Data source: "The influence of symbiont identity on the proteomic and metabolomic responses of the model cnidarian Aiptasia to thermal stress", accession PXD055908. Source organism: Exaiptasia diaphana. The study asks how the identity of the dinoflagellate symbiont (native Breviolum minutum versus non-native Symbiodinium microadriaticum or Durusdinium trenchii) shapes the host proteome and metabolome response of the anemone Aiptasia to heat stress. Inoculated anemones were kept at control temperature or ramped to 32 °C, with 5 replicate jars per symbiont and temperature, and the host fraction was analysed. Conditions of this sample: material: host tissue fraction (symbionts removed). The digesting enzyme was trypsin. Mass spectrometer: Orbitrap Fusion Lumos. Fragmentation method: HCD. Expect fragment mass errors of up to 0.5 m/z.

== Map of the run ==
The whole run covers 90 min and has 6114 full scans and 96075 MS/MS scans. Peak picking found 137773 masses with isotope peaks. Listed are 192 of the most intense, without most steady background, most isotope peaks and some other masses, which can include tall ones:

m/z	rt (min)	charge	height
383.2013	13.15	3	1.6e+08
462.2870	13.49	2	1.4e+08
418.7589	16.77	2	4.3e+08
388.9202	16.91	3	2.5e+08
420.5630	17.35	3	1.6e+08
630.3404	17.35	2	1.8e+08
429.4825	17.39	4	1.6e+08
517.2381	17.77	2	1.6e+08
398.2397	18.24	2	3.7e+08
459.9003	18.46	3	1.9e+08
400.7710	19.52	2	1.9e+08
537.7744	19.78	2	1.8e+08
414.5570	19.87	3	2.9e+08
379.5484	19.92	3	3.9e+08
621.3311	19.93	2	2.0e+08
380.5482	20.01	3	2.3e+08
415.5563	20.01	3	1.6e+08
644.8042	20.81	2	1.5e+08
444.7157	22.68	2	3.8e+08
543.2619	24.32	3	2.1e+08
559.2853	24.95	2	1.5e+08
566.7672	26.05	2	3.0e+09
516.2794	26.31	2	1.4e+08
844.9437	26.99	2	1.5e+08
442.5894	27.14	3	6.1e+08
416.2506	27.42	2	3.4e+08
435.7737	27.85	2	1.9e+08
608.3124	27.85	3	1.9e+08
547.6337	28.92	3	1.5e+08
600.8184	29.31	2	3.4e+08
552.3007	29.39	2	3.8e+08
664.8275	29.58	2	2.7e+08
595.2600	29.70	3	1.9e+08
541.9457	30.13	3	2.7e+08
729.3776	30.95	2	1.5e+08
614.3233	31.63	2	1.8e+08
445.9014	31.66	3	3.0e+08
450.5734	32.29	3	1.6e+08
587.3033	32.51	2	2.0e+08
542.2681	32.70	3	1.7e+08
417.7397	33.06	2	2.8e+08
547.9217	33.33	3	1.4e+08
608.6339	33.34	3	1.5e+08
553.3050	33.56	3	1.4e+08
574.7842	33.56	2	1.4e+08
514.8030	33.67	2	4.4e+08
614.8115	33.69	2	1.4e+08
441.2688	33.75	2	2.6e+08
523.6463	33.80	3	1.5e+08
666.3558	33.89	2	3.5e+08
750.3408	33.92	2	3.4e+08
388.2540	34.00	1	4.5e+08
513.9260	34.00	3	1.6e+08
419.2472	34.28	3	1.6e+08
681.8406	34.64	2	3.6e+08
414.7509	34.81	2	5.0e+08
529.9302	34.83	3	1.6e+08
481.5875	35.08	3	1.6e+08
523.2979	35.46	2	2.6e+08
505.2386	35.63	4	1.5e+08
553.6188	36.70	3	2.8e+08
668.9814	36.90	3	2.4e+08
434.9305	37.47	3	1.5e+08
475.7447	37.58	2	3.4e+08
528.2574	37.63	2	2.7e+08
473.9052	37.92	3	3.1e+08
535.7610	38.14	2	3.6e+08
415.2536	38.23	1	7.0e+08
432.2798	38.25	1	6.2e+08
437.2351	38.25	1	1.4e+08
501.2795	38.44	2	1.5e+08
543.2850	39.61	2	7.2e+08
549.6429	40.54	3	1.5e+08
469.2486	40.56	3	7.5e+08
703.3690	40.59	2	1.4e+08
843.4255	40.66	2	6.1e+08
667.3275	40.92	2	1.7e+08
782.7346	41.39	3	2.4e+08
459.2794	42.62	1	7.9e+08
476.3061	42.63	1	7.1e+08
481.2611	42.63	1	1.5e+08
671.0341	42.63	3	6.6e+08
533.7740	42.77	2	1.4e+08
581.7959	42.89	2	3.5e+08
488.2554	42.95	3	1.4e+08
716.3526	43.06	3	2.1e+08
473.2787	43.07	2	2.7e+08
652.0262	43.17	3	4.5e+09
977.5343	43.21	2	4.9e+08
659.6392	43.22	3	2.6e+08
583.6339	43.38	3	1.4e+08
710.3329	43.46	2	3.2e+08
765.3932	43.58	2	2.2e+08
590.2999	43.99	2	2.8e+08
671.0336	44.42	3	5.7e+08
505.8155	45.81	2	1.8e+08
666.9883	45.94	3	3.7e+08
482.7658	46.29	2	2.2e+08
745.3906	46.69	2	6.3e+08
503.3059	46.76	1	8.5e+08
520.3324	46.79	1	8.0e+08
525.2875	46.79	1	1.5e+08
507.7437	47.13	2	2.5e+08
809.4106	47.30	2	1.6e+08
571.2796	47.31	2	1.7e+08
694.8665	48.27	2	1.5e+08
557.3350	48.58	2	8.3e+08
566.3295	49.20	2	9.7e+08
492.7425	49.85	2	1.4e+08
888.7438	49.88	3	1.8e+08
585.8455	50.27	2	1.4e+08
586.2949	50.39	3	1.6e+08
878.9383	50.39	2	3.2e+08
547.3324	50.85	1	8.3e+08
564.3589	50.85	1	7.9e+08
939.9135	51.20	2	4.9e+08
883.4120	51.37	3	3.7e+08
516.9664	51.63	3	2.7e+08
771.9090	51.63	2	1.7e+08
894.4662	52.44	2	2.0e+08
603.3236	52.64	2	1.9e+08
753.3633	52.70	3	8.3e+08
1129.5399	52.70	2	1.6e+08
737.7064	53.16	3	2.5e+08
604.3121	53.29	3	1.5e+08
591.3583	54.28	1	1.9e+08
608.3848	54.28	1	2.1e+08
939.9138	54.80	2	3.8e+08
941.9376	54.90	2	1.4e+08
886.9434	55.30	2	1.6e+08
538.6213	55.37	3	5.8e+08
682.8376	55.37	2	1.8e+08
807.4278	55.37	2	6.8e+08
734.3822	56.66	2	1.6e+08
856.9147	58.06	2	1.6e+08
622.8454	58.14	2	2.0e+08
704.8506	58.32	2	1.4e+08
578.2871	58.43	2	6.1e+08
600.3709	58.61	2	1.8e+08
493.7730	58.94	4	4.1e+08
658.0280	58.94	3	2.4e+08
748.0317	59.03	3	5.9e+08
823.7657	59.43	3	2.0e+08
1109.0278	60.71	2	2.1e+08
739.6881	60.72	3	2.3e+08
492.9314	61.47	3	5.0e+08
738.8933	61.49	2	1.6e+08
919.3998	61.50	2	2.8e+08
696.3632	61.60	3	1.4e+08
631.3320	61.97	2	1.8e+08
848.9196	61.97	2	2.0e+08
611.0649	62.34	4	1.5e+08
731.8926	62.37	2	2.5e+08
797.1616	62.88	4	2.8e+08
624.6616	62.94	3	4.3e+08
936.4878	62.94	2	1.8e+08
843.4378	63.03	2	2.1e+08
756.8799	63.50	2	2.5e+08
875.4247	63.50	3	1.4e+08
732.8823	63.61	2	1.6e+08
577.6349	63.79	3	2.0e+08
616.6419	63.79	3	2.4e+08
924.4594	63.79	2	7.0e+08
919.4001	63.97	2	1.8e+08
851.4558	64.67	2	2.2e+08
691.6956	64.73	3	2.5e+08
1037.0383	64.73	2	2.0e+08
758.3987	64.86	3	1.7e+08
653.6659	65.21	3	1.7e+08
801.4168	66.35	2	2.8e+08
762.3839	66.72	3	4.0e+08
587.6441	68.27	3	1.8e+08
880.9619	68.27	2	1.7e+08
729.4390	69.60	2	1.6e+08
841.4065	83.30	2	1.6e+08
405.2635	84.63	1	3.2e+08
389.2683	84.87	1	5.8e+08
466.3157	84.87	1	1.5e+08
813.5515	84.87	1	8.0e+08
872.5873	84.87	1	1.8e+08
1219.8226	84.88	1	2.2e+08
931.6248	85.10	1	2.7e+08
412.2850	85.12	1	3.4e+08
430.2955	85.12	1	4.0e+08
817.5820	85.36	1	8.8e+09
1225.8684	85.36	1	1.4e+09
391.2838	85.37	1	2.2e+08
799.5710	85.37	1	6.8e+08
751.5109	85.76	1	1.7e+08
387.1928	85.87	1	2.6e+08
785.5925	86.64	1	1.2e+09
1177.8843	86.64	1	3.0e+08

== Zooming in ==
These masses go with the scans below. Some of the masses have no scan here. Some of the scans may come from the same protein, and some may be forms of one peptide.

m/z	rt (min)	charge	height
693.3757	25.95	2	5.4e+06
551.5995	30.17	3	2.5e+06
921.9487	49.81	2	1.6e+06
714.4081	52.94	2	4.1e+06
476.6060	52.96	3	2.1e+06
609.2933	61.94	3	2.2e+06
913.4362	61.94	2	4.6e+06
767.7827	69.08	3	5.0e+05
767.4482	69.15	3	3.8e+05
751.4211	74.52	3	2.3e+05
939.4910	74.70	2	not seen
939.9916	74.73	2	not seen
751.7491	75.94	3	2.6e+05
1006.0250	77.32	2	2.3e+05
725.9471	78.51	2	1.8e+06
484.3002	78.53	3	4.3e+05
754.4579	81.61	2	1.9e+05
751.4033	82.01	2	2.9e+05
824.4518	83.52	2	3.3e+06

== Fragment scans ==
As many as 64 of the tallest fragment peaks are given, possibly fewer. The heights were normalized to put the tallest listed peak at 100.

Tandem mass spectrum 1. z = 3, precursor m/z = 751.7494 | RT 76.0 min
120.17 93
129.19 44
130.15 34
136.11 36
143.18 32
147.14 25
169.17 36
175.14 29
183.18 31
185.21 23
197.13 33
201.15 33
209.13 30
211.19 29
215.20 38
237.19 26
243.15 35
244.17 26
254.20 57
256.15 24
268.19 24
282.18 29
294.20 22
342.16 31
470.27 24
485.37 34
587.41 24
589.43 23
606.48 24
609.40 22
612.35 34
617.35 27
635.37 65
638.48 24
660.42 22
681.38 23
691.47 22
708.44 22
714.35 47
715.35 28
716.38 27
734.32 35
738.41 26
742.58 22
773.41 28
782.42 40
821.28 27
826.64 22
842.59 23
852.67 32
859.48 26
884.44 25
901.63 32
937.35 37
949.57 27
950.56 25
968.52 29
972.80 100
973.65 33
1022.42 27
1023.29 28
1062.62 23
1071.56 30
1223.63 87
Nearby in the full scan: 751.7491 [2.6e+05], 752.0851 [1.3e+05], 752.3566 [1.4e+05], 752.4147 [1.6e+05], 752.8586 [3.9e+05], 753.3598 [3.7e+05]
Fragment assignments: 147.14 = y1 +K; 606.48 = y6; 821.28 = y8 +NT; 949.57 = y9 +K; 1062.62 = y10 +I; 681.38 = y13^2 +EAV; 901.63 = y17^2; 937.35 = y18^2 +A; 972.80 = y19^2 +A; 1022.42 = y20^2 +V; 714.35 = y21^3 +P; 211.19 = b2 +IP; 129.19 = y1-H2O; 587.41 = b12-H2O^2; 183.18 = a2; 282.18 = a3
First choice: IPVAAVEVLEAVIKNTGGTN[+0.9840]EK 75%; IPVAAVEVLEAVIKN[+0.9840]TGGTNEK 15%

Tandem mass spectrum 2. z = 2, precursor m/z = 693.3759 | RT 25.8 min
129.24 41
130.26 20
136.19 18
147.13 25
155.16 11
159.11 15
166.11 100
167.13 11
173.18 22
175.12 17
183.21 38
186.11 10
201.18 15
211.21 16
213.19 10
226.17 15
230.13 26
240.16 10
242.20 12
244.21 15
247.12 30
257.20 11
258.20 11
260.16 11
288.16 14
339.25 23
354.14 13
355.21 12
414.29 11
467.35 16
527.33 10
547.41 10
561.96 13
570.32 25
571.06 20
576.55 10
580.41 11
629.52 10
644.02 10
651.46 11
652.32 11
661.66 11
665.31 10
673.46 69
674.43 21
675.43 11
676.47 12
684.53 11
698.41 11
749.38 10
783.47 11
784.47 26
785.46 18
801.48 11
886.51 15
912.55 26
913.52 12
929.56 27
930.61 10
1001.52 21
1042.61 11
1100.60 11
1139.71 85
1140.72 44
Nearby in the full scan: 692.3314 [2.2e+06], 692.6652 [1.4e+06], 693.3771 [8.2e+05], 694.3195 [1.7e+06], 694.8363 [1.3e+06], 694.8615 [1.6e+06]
Fragment assignments: 147.13 = y1 +K; 260.16 = y2 +I; 673.46 = y6; 801.48 = y7 +Q; 929.56 = y8 +Q; 1042.61 = y9 +I; 1139.71 = y10 +P; 644.02 = y11^2 +M[+15.9949]; 247.12 = b2 +VM[+15.9949]; 129.24 = y1-H2O; 242.20 = y2-H2O; 783.47 = y7-H2O; 784.47 = y7-NH3; 912.55 = y8-NH3; 684.53 = precursor-H2O^2; 674.43 = y6 M+1; 913.52 = y8-NH3 M+1; 930.61 = y8 M+1; 1140.72 = y10 M+1
First choice: VM[+15.9949]PIQQPSTQIK 99%

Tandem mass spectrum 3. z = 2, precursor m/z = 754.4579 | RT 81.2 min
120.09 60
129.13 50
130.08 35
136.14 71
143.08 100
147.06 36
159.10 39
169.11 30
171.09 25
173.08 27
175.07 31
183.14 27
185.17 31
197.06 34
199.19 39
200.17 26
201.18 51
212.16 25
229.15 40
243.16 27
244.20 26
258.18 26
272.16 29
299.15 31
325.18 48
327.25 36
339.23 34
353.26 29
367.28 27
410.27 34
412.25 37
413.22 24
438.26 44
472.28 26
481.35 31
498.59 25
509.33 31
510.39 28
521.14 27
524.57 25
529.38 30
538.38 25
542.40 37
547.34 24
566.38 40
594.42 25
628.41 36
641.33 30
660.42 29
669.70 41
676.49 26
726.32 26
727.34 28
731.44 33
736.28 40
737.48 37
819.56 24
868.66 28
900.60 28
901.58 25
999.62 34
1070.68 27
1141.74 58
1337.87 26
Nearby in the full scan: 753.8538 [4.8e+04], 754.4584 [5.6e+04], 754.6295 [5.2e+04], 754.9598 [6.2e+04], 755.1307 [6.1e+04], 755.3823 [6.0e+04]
Fragment assignments: 147.06 = y1 +K; 900.60 = y8; 999.62 = y9 +V; 1070.68 = y10 +A; 1141.74 = y11 +A; 1337.87 = y13 +PV; 669.70 = y13^2; 171.09 = b1 +[+57.0215]-I; 367.28 = b3 +PV; 438.26 = b4 +A; 509.33 = b5 +A; 129.13 = y1-H2O; 243.16 = y2-NH3; 412.25 = y4-H2O; 660.42 = y13-H2O^2; 143.08 = a1; 339.23 = a3
First choice: [+57.0215]-IPVAAVEVLEAVIK 90%

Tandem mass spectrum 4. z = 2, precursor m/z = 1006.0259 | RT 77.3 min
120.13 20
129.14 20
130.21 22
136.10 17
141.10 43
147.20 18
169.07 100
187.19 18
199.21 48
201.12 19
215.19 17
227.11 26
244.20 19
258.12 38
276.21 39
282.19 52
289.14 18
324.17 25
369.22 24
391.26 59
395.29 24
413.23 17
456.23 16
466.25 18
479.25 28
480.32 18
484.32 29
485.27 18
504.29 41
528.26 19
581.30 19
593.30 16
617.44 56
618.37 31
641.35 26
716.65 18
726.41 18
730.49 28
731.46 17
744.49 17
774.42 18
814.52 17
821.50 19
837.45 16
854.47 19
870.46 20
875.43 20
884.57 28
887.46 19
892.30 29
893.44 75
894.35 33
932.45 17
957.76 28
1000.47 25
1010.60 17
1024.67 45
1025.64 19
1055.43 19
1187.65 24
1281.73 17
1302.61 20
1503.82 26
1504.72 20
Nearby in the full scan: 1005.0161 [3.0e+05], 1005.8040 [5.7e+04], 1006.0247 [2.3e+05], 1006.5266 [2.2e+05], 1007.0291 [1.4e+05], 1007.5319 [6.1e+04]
Fragment assignments: 147.20 = y1 +K; 276.21 = y2 +E; 391.26 = y3 +D; 504.29 = y4 +I; 617.44 = y5 +L; 730.49 = y6 +L; 893.44 = y7 +Y; 1024.67 = y8 +M; 1187.65 = y9 +Y; 1503.82 = y12 +SDN; 227.11 = b2 +LL; 324.17 = b3 +P; 395.29 = b4 +A; 1281.73 = b11; 129.14 = y1-H2O; 199.21 = a2; 136.10 = immonium Y; 731.46 = y6 M+1; 894.35 = y7 M+1; 1025.64 = y8 M+1; 1504.72 = y12 M+1
First choice: LLPALSDNYMYLLIDEK 99%

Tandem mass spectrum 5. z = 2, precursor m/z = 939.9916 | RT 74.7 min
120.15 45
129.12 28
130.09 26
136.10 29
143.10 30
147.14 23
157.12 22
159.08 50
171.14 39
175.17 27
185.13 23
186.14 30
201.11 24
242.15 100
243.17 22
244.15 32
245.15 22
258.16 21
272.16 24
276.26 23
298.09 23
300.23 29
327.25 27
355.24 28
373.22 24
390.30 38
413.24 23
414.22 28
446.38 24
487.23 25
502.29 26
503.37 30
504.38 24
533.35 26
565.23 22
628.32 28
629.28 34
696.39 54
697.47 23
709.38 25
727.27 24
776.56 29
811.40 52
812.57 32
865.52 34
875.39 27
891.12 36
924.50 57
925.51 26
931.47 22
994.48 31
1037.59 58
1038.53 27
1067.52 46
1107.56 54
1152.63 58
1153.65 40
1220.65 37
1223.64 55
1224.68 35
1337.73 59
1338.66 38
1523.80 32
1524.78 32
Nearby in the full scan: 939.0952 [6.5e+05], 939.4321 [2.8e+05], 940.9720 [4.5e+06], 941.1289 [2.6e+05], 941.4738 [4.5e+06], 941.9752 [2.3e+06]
Fragment assignments: 175.17 = y1 +R; 276.26 = y2 +T; 446.38 = y4 +GL; 533.35 = y5 +S; 696.39 = y6 +Y; 811.40 = y7 +D; 924.50 = y8 +L; 1037.59 = y9 +L; 1152.63 = y10 +D; 1223.64 = y11 +A; 1337.73 = y12 +N; 1523.80 = y13 +W; 171.14 = b2 +GI; 242.15 = b3 +A; 355.24 = b4 +I; 1067.52 = b10; 157.12 = y1-H2O; 258.16 = y2-H2O; 709.38 = b7-NH3; 143.10 = a2; 327.25 = a4; 931.47 = precursor-NH3^2; 136.10 = immonium Y; 159.08 = immonium W; 697.47 = y6 M+1; 812.57 = y7 M+1; 925.51 = y8 M+1; 1038.53 = y9 M+1; 1153.65 = y10 M+1; 1224.68 = y11 M+1; 1338.66 = y12 M+1; 1524.78 = y13 M+1
First choice: GIAIWNADLLDYSGLTR isolated at M+1 99%

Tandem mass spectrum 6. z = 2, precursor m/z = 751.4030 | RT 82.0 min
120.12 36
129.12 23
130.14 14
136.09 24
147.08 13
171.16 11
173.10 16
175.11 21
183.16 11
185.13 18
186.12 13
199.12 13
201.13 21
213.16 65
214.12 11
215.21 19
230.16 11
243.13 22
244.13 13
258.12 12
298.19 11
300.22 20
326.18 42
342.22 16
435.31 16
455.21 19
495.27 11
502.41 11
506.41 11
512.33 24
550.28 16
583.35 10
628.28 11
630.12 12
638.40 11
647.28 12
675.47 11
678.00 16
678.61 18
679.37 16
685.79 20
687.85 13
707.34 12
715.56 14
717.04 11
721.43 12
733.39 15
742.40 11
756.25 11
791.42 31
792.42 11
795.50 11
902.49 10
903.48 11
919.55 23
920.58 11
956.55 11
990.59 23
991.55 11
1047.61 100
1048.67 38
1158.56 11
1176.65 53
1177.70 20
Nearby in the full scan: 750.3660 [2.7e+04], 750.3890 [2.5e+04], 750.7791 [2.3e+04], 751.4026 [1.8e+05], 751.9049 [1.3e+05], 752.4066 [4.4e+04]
Fragment assignments: 175.11 = y1 +R; 435.31 = y3 +LF; 550.28 = y4 +D; 791.42 = y6 +IQ; 919.55 = y7 +Q; 990.59 = y8 +A; 1047.61 = y9 +G; 1176.65 = y10 +E; 213.16 = b2 +[+42.0106]-AV; 326.18 = b3 +L; 455.21 = b4 +E; 512.33 = b5 +G; 583.35 = b6 +A; 902.49 = y7-NH3; 185.13 = a2; 298.19 = a3; 742.40 = precursor-H2O^2; 120.12 = immonium F; 792.42 = y6 M+1; 920.58 = y7 M+1; 991.55 = y8 M+1; 1048.67 = y9 M+1; 1177.70 = y10 M+1
First choice: [+42.0106]-AVLEGAQIQDLFR 99%

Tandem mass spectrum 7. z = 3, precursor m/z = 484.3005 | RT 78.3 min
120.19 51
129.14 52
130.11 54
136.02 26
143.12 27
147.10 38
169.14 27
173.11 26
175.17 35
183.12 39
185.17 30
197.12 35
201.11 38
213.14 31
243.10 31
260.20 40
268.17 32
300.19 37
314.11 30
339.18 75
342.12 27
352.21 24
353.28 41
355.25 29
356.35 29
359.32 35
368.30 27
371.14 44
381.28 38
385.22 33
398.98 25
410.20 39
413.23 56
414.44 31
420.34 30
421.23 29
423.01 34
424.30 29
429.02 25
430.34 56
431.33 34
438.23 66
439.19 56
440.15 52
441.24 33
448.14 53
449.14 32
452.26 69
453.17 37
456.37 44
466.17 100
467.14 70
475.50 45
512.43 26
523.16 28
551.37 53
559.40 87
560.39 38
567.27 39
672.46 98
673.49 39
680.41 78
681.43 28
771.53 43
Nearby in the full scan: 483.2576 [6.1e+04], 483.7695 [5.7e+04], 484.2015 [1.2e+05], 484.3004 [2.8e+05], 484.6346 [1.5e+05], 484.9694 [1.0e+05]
Relative to scan 3, this peptide measures about 57.02 Da lighter. Shared peaks include that scan's y1. Shifted by that mass: scan 3's b4 to 381.28, b5 to 452.26.
Fragment assignments: 147.10 = y1 +K; 260.20 = y2 +I; 359.32 = y3 +V; 430.34 = y4 +A; 559.40 = y5 +E; 672.46 = y6 +L; 771.53 = y7 +V; 381.28 = b4; 452.26 = b5 +A; 551.37 = b6 +V; 680.41 = b7 +E; 129.14 = y1-H2O; 183.12 = a2; 424.30 = a5; 560.39 = y5 M+1; 673.49 = y6 M+1; 681.43 = b7 M+1
First choice: IPVAAVEVLEAVIK 99%

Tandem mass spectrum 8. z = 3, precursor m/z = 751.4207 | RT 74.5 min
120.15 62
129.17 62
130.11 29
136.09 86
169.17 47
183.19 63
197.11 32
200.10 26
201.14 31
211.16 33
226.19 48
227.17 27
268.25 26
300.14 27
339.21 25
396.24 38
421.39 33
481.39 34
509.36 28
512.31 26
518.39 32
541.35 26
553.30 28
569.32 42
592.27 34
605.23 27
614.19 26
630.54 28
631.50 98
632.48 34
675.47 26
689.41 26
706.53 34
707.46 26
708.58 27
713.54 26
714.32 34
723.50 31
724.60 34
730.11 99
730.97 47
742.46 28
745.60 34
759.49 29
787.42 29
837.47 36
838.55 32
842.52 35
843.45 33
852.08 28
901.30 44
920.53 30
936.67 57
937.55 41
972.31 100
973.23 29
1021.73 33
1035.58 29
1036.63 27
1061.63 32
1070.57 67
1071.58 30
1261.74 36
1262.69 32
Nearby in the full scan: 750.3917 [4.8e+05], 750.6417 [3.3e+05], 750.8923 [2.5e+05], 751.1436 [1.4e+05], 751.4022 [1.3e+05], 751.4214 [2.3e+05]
Fragment assignments: 605.23 = y6; 706.53 = y7 +T; 1061.63 = y10 +IKN; 787.42 = y15^2; 901.30 = y17^2 +VE; 936.67 = y18^2 +A; 972.31 = y19^2 +A; 1070.57 = y21^2 +PV; 211.16 = b2 +IP; 129.17 = y1-H2O; 689.41 = y7-NH3; 183.19 = a2; 1021.73 = y20^2 or b10; 745.60 = precursor-H2O^3
First choice: IPVAAVEVLEAVIKNTGGTNEK 90%

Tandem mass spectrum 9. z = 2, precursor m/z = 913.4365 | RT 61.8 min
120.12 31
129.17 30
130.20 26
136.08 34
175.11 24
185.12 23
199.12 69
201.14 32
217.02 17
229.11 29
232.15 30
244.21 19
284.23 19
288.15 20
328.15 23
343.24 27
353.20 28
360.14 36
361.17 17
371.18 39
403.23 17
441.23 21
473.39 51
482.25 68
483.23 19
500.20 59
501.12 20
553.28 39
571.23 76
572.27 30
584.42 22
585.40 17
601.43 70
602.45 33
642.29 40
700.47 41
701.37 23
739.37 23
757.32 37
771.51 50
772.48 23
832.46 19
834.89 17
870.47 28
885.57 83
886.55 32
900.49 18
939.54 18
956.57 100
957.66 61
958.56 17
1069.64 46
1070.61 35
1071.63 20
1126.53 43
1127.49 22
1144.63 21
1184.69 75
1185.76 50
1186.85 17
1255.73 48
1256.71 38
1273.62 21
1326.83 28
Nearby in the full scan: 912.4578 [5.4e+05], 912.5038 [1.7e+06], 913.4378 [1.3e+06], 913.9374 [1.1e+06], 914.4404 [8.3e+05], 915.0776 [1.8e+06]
Fragment assignments: 175.11 = y1 +R; 232.15 = y2 +G; 360.14 = y3 +Q; 473.39 = y4 +L; 601.43 = y5 +Q; 700.47 = y6 +V; 771.51 = y7 +A; 885.57 = y8 +N; 956.57 = y9 +A; 1069.64 = y10 +L; 1184.69 = y11 +D; 1255.73 = y12 +A; 1326.83 = y13 +A; 284.23 = b3 +[-17.0265]-QGD; 371.18 = b4 +S; 500.20 = b5 +E; 571.23 = b6 +A; 642.29 = b7 +A; 757.32 = b8 +D; 870.47 = b9 +L; 1126.53 = b12 +ANA; 584.42 = y5-NH3; 939.54 = y9-NH3; 353.20 = b4-H2O; 482.25 = b5-H2O; 553.28 = b6-H2O; 739.37 = b8-H2O; 343.24 = y3-NH3 or a4; 501.12 = b5 M+1; 572.27 = b6 M+1; 602.45 = y5 M+1; 701.37 = y6 M+1; 772.48 = y7 M+1; 886.55 = y8 M+1; 957.66 = y9 M+1; 1070.61 = y10 M+1; 1127.49 = b12 M+1; 1185.76 = y11 M+1; 1256.71 = y12 M+1
First choice: [-17.0265]-QGDSEAADLANAVQLQGR 99%

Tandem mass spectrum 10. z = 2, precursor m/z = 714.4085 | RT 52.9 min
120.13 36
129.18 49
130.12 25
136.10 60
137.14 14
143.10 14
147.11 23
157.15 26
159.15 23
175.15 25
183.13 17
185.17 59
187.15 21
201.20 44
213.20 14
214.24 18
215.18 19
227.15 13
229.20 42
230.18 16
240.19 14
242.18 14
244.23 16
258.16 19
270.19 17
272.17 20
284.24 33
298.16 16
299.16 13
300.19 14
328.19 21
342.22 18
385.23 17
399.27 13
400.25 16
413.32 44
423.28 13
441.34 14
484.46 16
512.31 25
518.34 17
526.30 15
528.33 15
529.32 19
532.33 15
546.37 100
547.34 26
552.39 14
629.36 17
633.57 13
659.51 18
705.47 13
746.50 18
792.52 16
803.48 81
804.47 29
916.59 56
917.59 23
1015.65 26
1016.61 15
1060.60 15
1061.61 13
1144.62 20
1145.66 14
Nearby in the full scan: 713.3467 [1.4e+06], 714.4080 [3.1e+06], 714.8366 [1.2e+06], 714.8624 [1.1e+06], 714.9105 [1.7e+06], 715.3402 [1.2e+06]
Fragment assignments: 147.11 = y1 +K; 546.37 = y5; 659.51 = y6 +L; 746.50 = y7 +S; 803.48 = y8 +G; 916.59 = y9 +L; 1015.65 = y10 +V; 1144.62 = y11 +E; 185.17 = b2 +AL; 284.24 = b3 +V; 413.32 = b4 +E; 512.31 = b5 +V; 129.18 = y1-H2O; 528.33 = y5-H2O; 529.32 = y5-NH3; 157.15 = a2; 385.23 = a4; 484.46 = a5; 705.47 = precursor-H2O^2; 547.34 = y5 M+1; 804.47 = y8 M+1; 917.59 = y9 M+1; 1016.61 = y10 M+1; 1145.66 = y11 M+1
First choice: ALVEVLGSLPSNTK 99%

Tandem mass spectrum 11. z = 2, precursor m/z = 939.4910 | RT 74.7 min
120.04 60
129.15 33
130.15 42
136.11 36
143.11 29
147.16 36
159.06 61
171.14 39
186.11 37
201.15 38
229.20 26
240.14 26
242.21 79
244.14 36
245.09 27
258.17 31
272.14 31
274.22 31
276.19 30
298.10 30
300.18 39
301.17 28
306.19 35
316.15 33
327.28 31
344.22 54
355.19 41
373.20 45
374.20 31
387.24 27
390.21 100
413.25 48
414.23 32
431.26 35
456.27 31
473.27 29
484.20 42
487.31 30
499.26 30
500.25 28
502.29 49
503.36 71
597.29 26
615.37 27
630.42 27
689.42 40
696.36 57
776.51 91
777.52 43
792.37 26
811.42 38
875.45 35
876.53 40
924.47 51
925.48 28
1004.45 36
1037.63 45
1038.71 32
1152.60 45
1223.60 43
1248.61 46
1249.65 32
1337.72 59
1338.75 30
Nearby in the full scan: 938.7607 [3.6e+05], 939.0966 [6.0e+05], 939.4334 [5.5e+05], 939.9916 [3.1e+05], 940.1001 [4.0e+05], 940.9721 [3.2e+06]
Fragment assignments: 276.19 = y2 +TR; 696.36 = y6; 811.42 = y7 +D; 924.47 = y8 +L; 1037.63 = y9 +L; 1152.60 = y10 +D; 1223.60 = y11 +A; 1337.72 = y12 +N; 171.14 = b2 +GI; 242.21 = b3 +A; 355.19 = b4 +I; 143.11 = a2; 327.28 = a4; 136.11 = immonium Y; 159.06 = immonium W; 925.48 = y8 M+1; 1038.71 = y9 M+1; 1338.75 = y12 M+1
First choice: GIAIWNADLLDYSGLTR 99%

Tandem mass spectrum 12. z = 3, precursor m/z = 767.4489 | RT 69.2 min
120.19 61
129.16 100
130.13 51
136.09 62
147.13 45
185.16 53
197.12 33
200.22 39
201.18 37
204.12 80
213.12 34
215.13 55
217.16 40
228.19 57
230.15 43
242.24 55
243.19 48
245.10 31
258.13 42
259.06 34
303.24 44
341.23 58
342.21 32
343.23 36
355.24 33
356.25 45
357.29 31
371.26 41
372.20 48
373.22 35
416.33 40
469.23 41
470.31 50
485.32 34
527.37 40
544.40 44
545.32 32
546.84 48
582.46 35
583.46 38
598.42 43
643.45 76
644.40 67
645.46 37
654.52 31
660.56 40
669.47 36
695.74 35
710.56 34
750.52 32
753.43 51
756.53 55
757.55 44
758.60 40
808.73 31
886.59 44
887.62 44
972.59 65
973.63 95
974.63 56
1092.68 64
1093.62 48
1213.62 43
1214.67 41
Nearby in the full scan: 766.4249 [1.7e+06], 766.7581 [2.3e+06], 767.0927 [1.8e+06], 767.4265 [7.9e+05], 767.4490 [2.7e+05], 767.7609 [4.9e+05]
Fragment assignments: 470.31 = y4; 598.42 = y5 +K; 1092.68 = y10; 546.84 = y10^2; 660.56 = y12^2 +LN; 372.20 = b3 +EIE; 485.32 = b4 +I; 215.13 = a2; 1093.62 = y10 M+1
First choice: EIEIAQILALNPALNVKPTPR 99%

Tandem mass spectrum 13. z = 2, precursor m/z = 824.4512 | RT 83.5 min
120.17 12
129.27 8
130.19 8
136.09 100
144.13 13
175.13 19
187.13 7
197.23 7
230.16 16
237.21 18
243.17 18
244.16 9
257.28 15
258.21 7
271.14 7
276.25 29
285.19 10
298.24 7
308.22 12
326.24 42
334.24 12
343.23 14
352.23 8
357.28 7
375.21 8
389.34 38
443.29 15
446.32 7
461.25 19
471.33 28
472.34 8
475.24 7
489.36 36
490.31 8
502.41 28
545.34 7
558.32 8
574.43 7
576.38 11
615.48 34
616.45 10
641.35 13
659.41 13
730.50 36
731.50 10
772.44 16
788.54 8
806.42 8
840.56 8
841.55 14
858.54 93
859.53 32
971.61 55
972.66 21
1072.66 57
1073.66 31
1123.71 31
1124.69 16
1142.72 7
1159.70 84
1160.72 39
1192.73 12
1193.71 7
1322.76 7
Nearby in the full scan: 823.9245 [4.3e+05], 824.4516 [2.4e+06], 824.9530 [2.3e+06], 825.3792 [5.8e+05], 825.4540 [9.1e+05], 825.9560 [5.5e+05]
Fragment assignments: 175.13 = y1 +R; 276.25 = y2 +T; 389.34 = y3 +L; 502.41 = y4 +L; 615.48 = y5 +L; 730.50 = y6 +D; 858.54 = y7 +Q; 971.61 = y8 +I; 1072.66 = y9 +T; 1159.70 = y10 +S; 1322.76 = y11 +Y; 326.24 = b3 +[-17.0265]-QIT; 489.36 = b4 +Y; 576.38 = b5 +S; 840.56 = y7-H2O; 841.55 = y7-NH3; 1142.72 = y10-NH3; 308.22 = b3-H2O; 471.33 = b4-H2O; 558.32 = b5-H2O; 659.41 = b6-H2O; 772.44 = b7-H2O; 197.23 = a2; 298.24 = a3; 461.25 = a4; 136.09 = immonium Y; 490.31 = b4 M+1; 616.45 = y5 M+1; 731.50 = y6 M+1; 859.53 = y7 M+1; 972.66 = y8 M+1; 1073.66 = y9 M+1; 1160.72 = y10 M+1
First choice: [-17.0265]-QITYSTIQDLLLTR 99%

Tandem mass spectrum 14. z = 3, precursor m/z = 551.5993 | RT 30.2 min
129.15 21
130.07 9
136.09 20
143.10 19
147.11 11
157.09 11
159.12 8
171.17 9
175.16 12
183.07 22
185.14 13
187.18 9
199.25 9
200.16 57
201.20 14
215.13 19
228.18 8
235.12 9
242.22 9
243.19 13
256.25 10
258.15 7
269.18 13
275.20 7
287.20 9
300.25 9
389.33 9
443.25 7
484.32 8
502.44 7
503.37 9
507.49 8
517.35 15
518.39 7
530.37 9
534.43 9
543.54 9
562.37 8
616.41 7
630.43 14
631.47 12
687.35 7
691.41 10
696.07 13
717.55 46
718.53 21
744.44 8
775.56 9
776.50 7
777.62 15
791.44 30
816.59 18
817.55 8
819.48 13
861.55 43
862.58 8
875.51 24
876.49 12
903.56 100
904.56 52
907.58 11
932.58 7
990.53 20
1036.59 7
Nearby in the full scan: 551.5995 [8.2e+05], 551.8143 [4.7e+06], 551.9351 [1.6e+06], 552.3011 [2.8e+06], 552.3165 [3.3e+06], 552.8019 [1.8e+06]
Fragment assignments: 175.16 = y1 +R; 530.37 = y4 +QNL; 744.44 = y6 +TI; 907.58 = y7 +Y; 1036.59 = y8 +E; 696.07 = y11^2 +C[+57.0215]GH; 777.62 = y12^2 +Y; 562.37 = b9^2; 157.09 = y1-H2O; 235.12 = a2; 136.09 = immonium Y
First choice: VYC[+57.0215]GHEYTIQNLR 90%

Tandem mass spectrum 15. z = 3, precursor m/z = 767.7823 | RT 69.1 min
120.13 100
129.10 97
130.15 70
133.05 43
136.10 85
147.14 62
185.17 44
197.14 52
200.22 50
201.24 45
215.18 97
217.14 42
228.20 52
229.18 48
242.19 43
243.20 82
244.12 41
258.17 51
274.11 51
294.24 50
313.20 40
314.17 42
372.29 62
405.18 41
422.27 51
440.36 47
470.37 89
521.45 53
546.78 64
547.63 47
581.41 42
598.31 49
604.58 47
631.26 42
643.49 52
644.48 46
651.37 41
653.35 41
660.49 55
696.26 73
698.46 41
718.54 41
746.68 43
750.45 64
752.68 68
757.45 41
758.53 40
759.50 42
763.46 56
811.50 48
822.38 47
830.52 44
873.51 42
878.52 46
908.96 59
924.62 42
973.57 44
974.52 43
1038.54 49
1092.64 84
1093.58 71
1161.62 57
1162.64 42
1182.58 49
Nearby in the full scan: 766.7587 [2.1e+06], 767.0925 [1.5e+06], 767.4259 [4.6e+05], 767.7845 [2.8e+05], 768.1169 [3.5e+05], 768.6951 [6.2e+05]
Fragment assignments: 470.37 = y4; 598.31 = y5 +K; 811.50 = y7 +NV; 924.62 = y8 +L; 1092.64 = y10 +PA; 546.78 = y10^2; 660.49 = y12^2 +LN; 696.26 = y13^2 +A; 752.68 = y14^2 +L; 873.51 = y16^2 +QI; 908.96 = y17^2 +A; 243.20 = b2 +EI; 372.29 = b3 +E; 653.35 = b12^2; 215.18 = a2; 1093.58 = y10 M+1
First choice: EIEIAQILALNPALNVKPTPR isolated at M+1 95%

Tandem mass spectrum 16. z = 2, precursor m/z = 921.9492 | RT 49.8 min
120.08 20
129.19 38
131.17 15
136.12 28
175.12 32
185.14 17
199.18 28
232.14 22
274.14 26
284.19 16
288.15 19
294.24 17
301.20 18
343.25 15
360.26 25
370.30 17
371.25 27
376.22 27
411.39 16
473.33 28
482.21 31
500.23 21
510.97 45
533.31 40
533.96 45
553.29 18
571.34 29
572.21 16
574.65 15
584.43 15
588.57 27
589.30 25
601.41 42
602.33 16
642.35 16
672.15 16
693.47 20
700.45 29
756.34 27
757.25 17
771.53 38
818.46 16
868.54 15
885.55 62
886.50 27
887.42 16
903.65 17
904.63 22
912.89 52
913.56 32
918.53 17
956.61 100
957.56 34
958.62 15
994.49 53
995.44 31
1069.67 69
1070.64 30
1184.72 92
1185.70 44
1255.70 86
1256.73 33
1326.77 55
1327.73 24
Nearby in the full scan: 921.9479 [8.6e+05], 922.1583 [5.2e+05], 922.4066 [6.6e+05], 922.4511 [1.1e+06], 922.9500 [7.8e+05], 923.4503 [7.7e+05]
Relative to scan 9, this peptide measures about 17.03 Da heavier. The peaks in common include scan 9's y6, y7, y8, y9, y10, y11, y12 and y13. Shifted by that mass: that scan's b3 to 301.20.
Fragment assignments: 175.12 = y1 +R; 232.14 = y2 +G; 360.26 = y3 +Q; 473.33 = y4 +L; 601.41 = y5 +Q; 700.45 = y6 +V; 771.53 = y7 +A; 885.55 = y8 +N; 956.61 = y9 +A; 1069.67 = y10 +L; 1184.72 = y11 +D; 1255.70 = y12 +A; 1326.77 = y13 +A; 301.20 = b3 +QGD; 343.25 = y3-NH3; 868.54 = y8-NH3; 284.19 = b3-NH3; 370.30 = b4-H2O; 371.25 = b4-NH3; 500.23 = b5-NH3; 571.34 = b6-NH3; 642.35 = b7-NH3; 756.34 = b8-H2O; 912.89 = precursor-H2O^2; 602.33 = y5 M+1; 886.50 = y8 M+1; 957.56 = y9 M+1; 1070.64 = y10 M+1; 1185.70 = y11 M+1; 1256.73 = y12 M+1; 1327.73 = y13 M+1
First choice: QGDSEAADLANAVQLQGR 99%

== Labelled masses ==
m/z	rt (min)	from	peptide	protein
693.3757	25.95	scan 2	VM[+15.9949]PIQQPSTQIK	60S ribosomal protein L13 (A0A913WS51)
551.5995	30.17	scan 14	VYC[+57.0215]GHEYTIQNLR	hydroxyacylglutathione hydrolase (A0A913Y3I7)
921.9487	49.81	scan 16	QGDSEAADLANAVQLQGR	60S ribosomal protein L13 (A0A913WS51)
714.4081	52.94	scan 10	ALVEVLGSLPSNTK	hydroxyacylglutathione hydrolase (A0A913Y3I7)
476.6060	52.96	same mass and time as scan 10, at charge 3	ALVEVLGSLPSNTK	hydroxyacylglutathione hydrolase (A0A913Y3I7)
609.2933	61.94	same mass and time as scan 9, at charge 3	[-17.0265]-QGDSEAADLANAVQLQGR	60S ribosomal protein L13 (A0A913WS51)
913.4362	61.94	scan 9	[-17.0265]-QGDSEAADLANAVQLQGR	60S ribosomal protein L13 (A0A913WS51)
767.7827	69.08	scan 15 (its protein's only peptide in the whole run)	EIEIAQILALNPALNVKPTPR isolated at M+1	Kinesin motor domain-containing protein (A0A913WNU7) (rests on one peptide)
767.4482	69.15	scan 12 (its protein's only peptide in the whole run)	EIEIAQILALNPALNVKPTPR	Kinesin motor domain-containing protein (A0A913WNU7) (rests on one peptide)
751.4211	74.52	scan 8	IPVAAVEVLEAVIKNTGGTNEK	methylmalonyl-CoA mutase (A0A913XP54)
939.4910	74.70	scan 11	GIAIWNADLLDYSGLTR	Di-N-acetylchitobiase (A0A913X1Q6)
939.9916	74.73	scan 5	GIAIWNADLLDYSGLTR isolated at M+1	Di-N-acetylchitobiase (A0A913X1Q6)
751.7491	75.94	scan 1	IPVAAVEVLEAVIKNTGGTN[+0.9840]EK (site uncertain)	methylmalonyl-CoA mutase (A0A913XP54)
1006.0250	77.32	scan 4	LLPALSDNYMYLLIDEK	hydroxyacylglutathione hydrolase (A0A913Y3I7)
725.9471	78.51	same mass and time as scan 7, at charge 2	IPVAAVEVLEAVIK	methylmalonyl-CoA mutase (A0A913XP54)
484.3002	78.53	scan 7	IPVAAVEVLEAVIK	methylmalonyl-CoA mutase (A0A913XP54)
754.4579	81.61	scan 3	[+57.0215]-IPVAAVEVLEAVIK	methylmalonyl-CoA mutase (A0A913XP54)
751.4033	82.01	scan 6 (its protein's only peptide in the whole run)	[+42.0106]-AVLEGAQIQDLFR	Uncharacterized protein (A0A913WYG7) (rests on one peptide)
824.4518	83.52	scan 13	[-17.0265]-QITYSTIQDLLLTR	Di-N-acetylchitobiase (A0A913X1Q6)

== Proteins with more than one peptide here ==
- Scans 1, 3, 7 and 8: 2 peptides of methylmalonyl-CoA mutase (A0A913XP54). These scans cover residues 723-744 of its 747 residues.
- Scans 2, 9 and 16: 2 peptides of 60S ribosomal protein L13 (A0A913WS51). These scans cover residues 136-165 of its 211 residues.
- Scans 4, 10 and 14: 3 peptides of hydroxyacylglutathione hydrolase (A0A913Y3I7). These scans cover residues 73-89 and 222-248 of its 326 residues.
- Scans 5, 11 and 13: 2 peptides of Di-N-acetylchitobiase (A0A913X1Q6). These scans cover residues 273-286 and 337-353 of its 379 residues.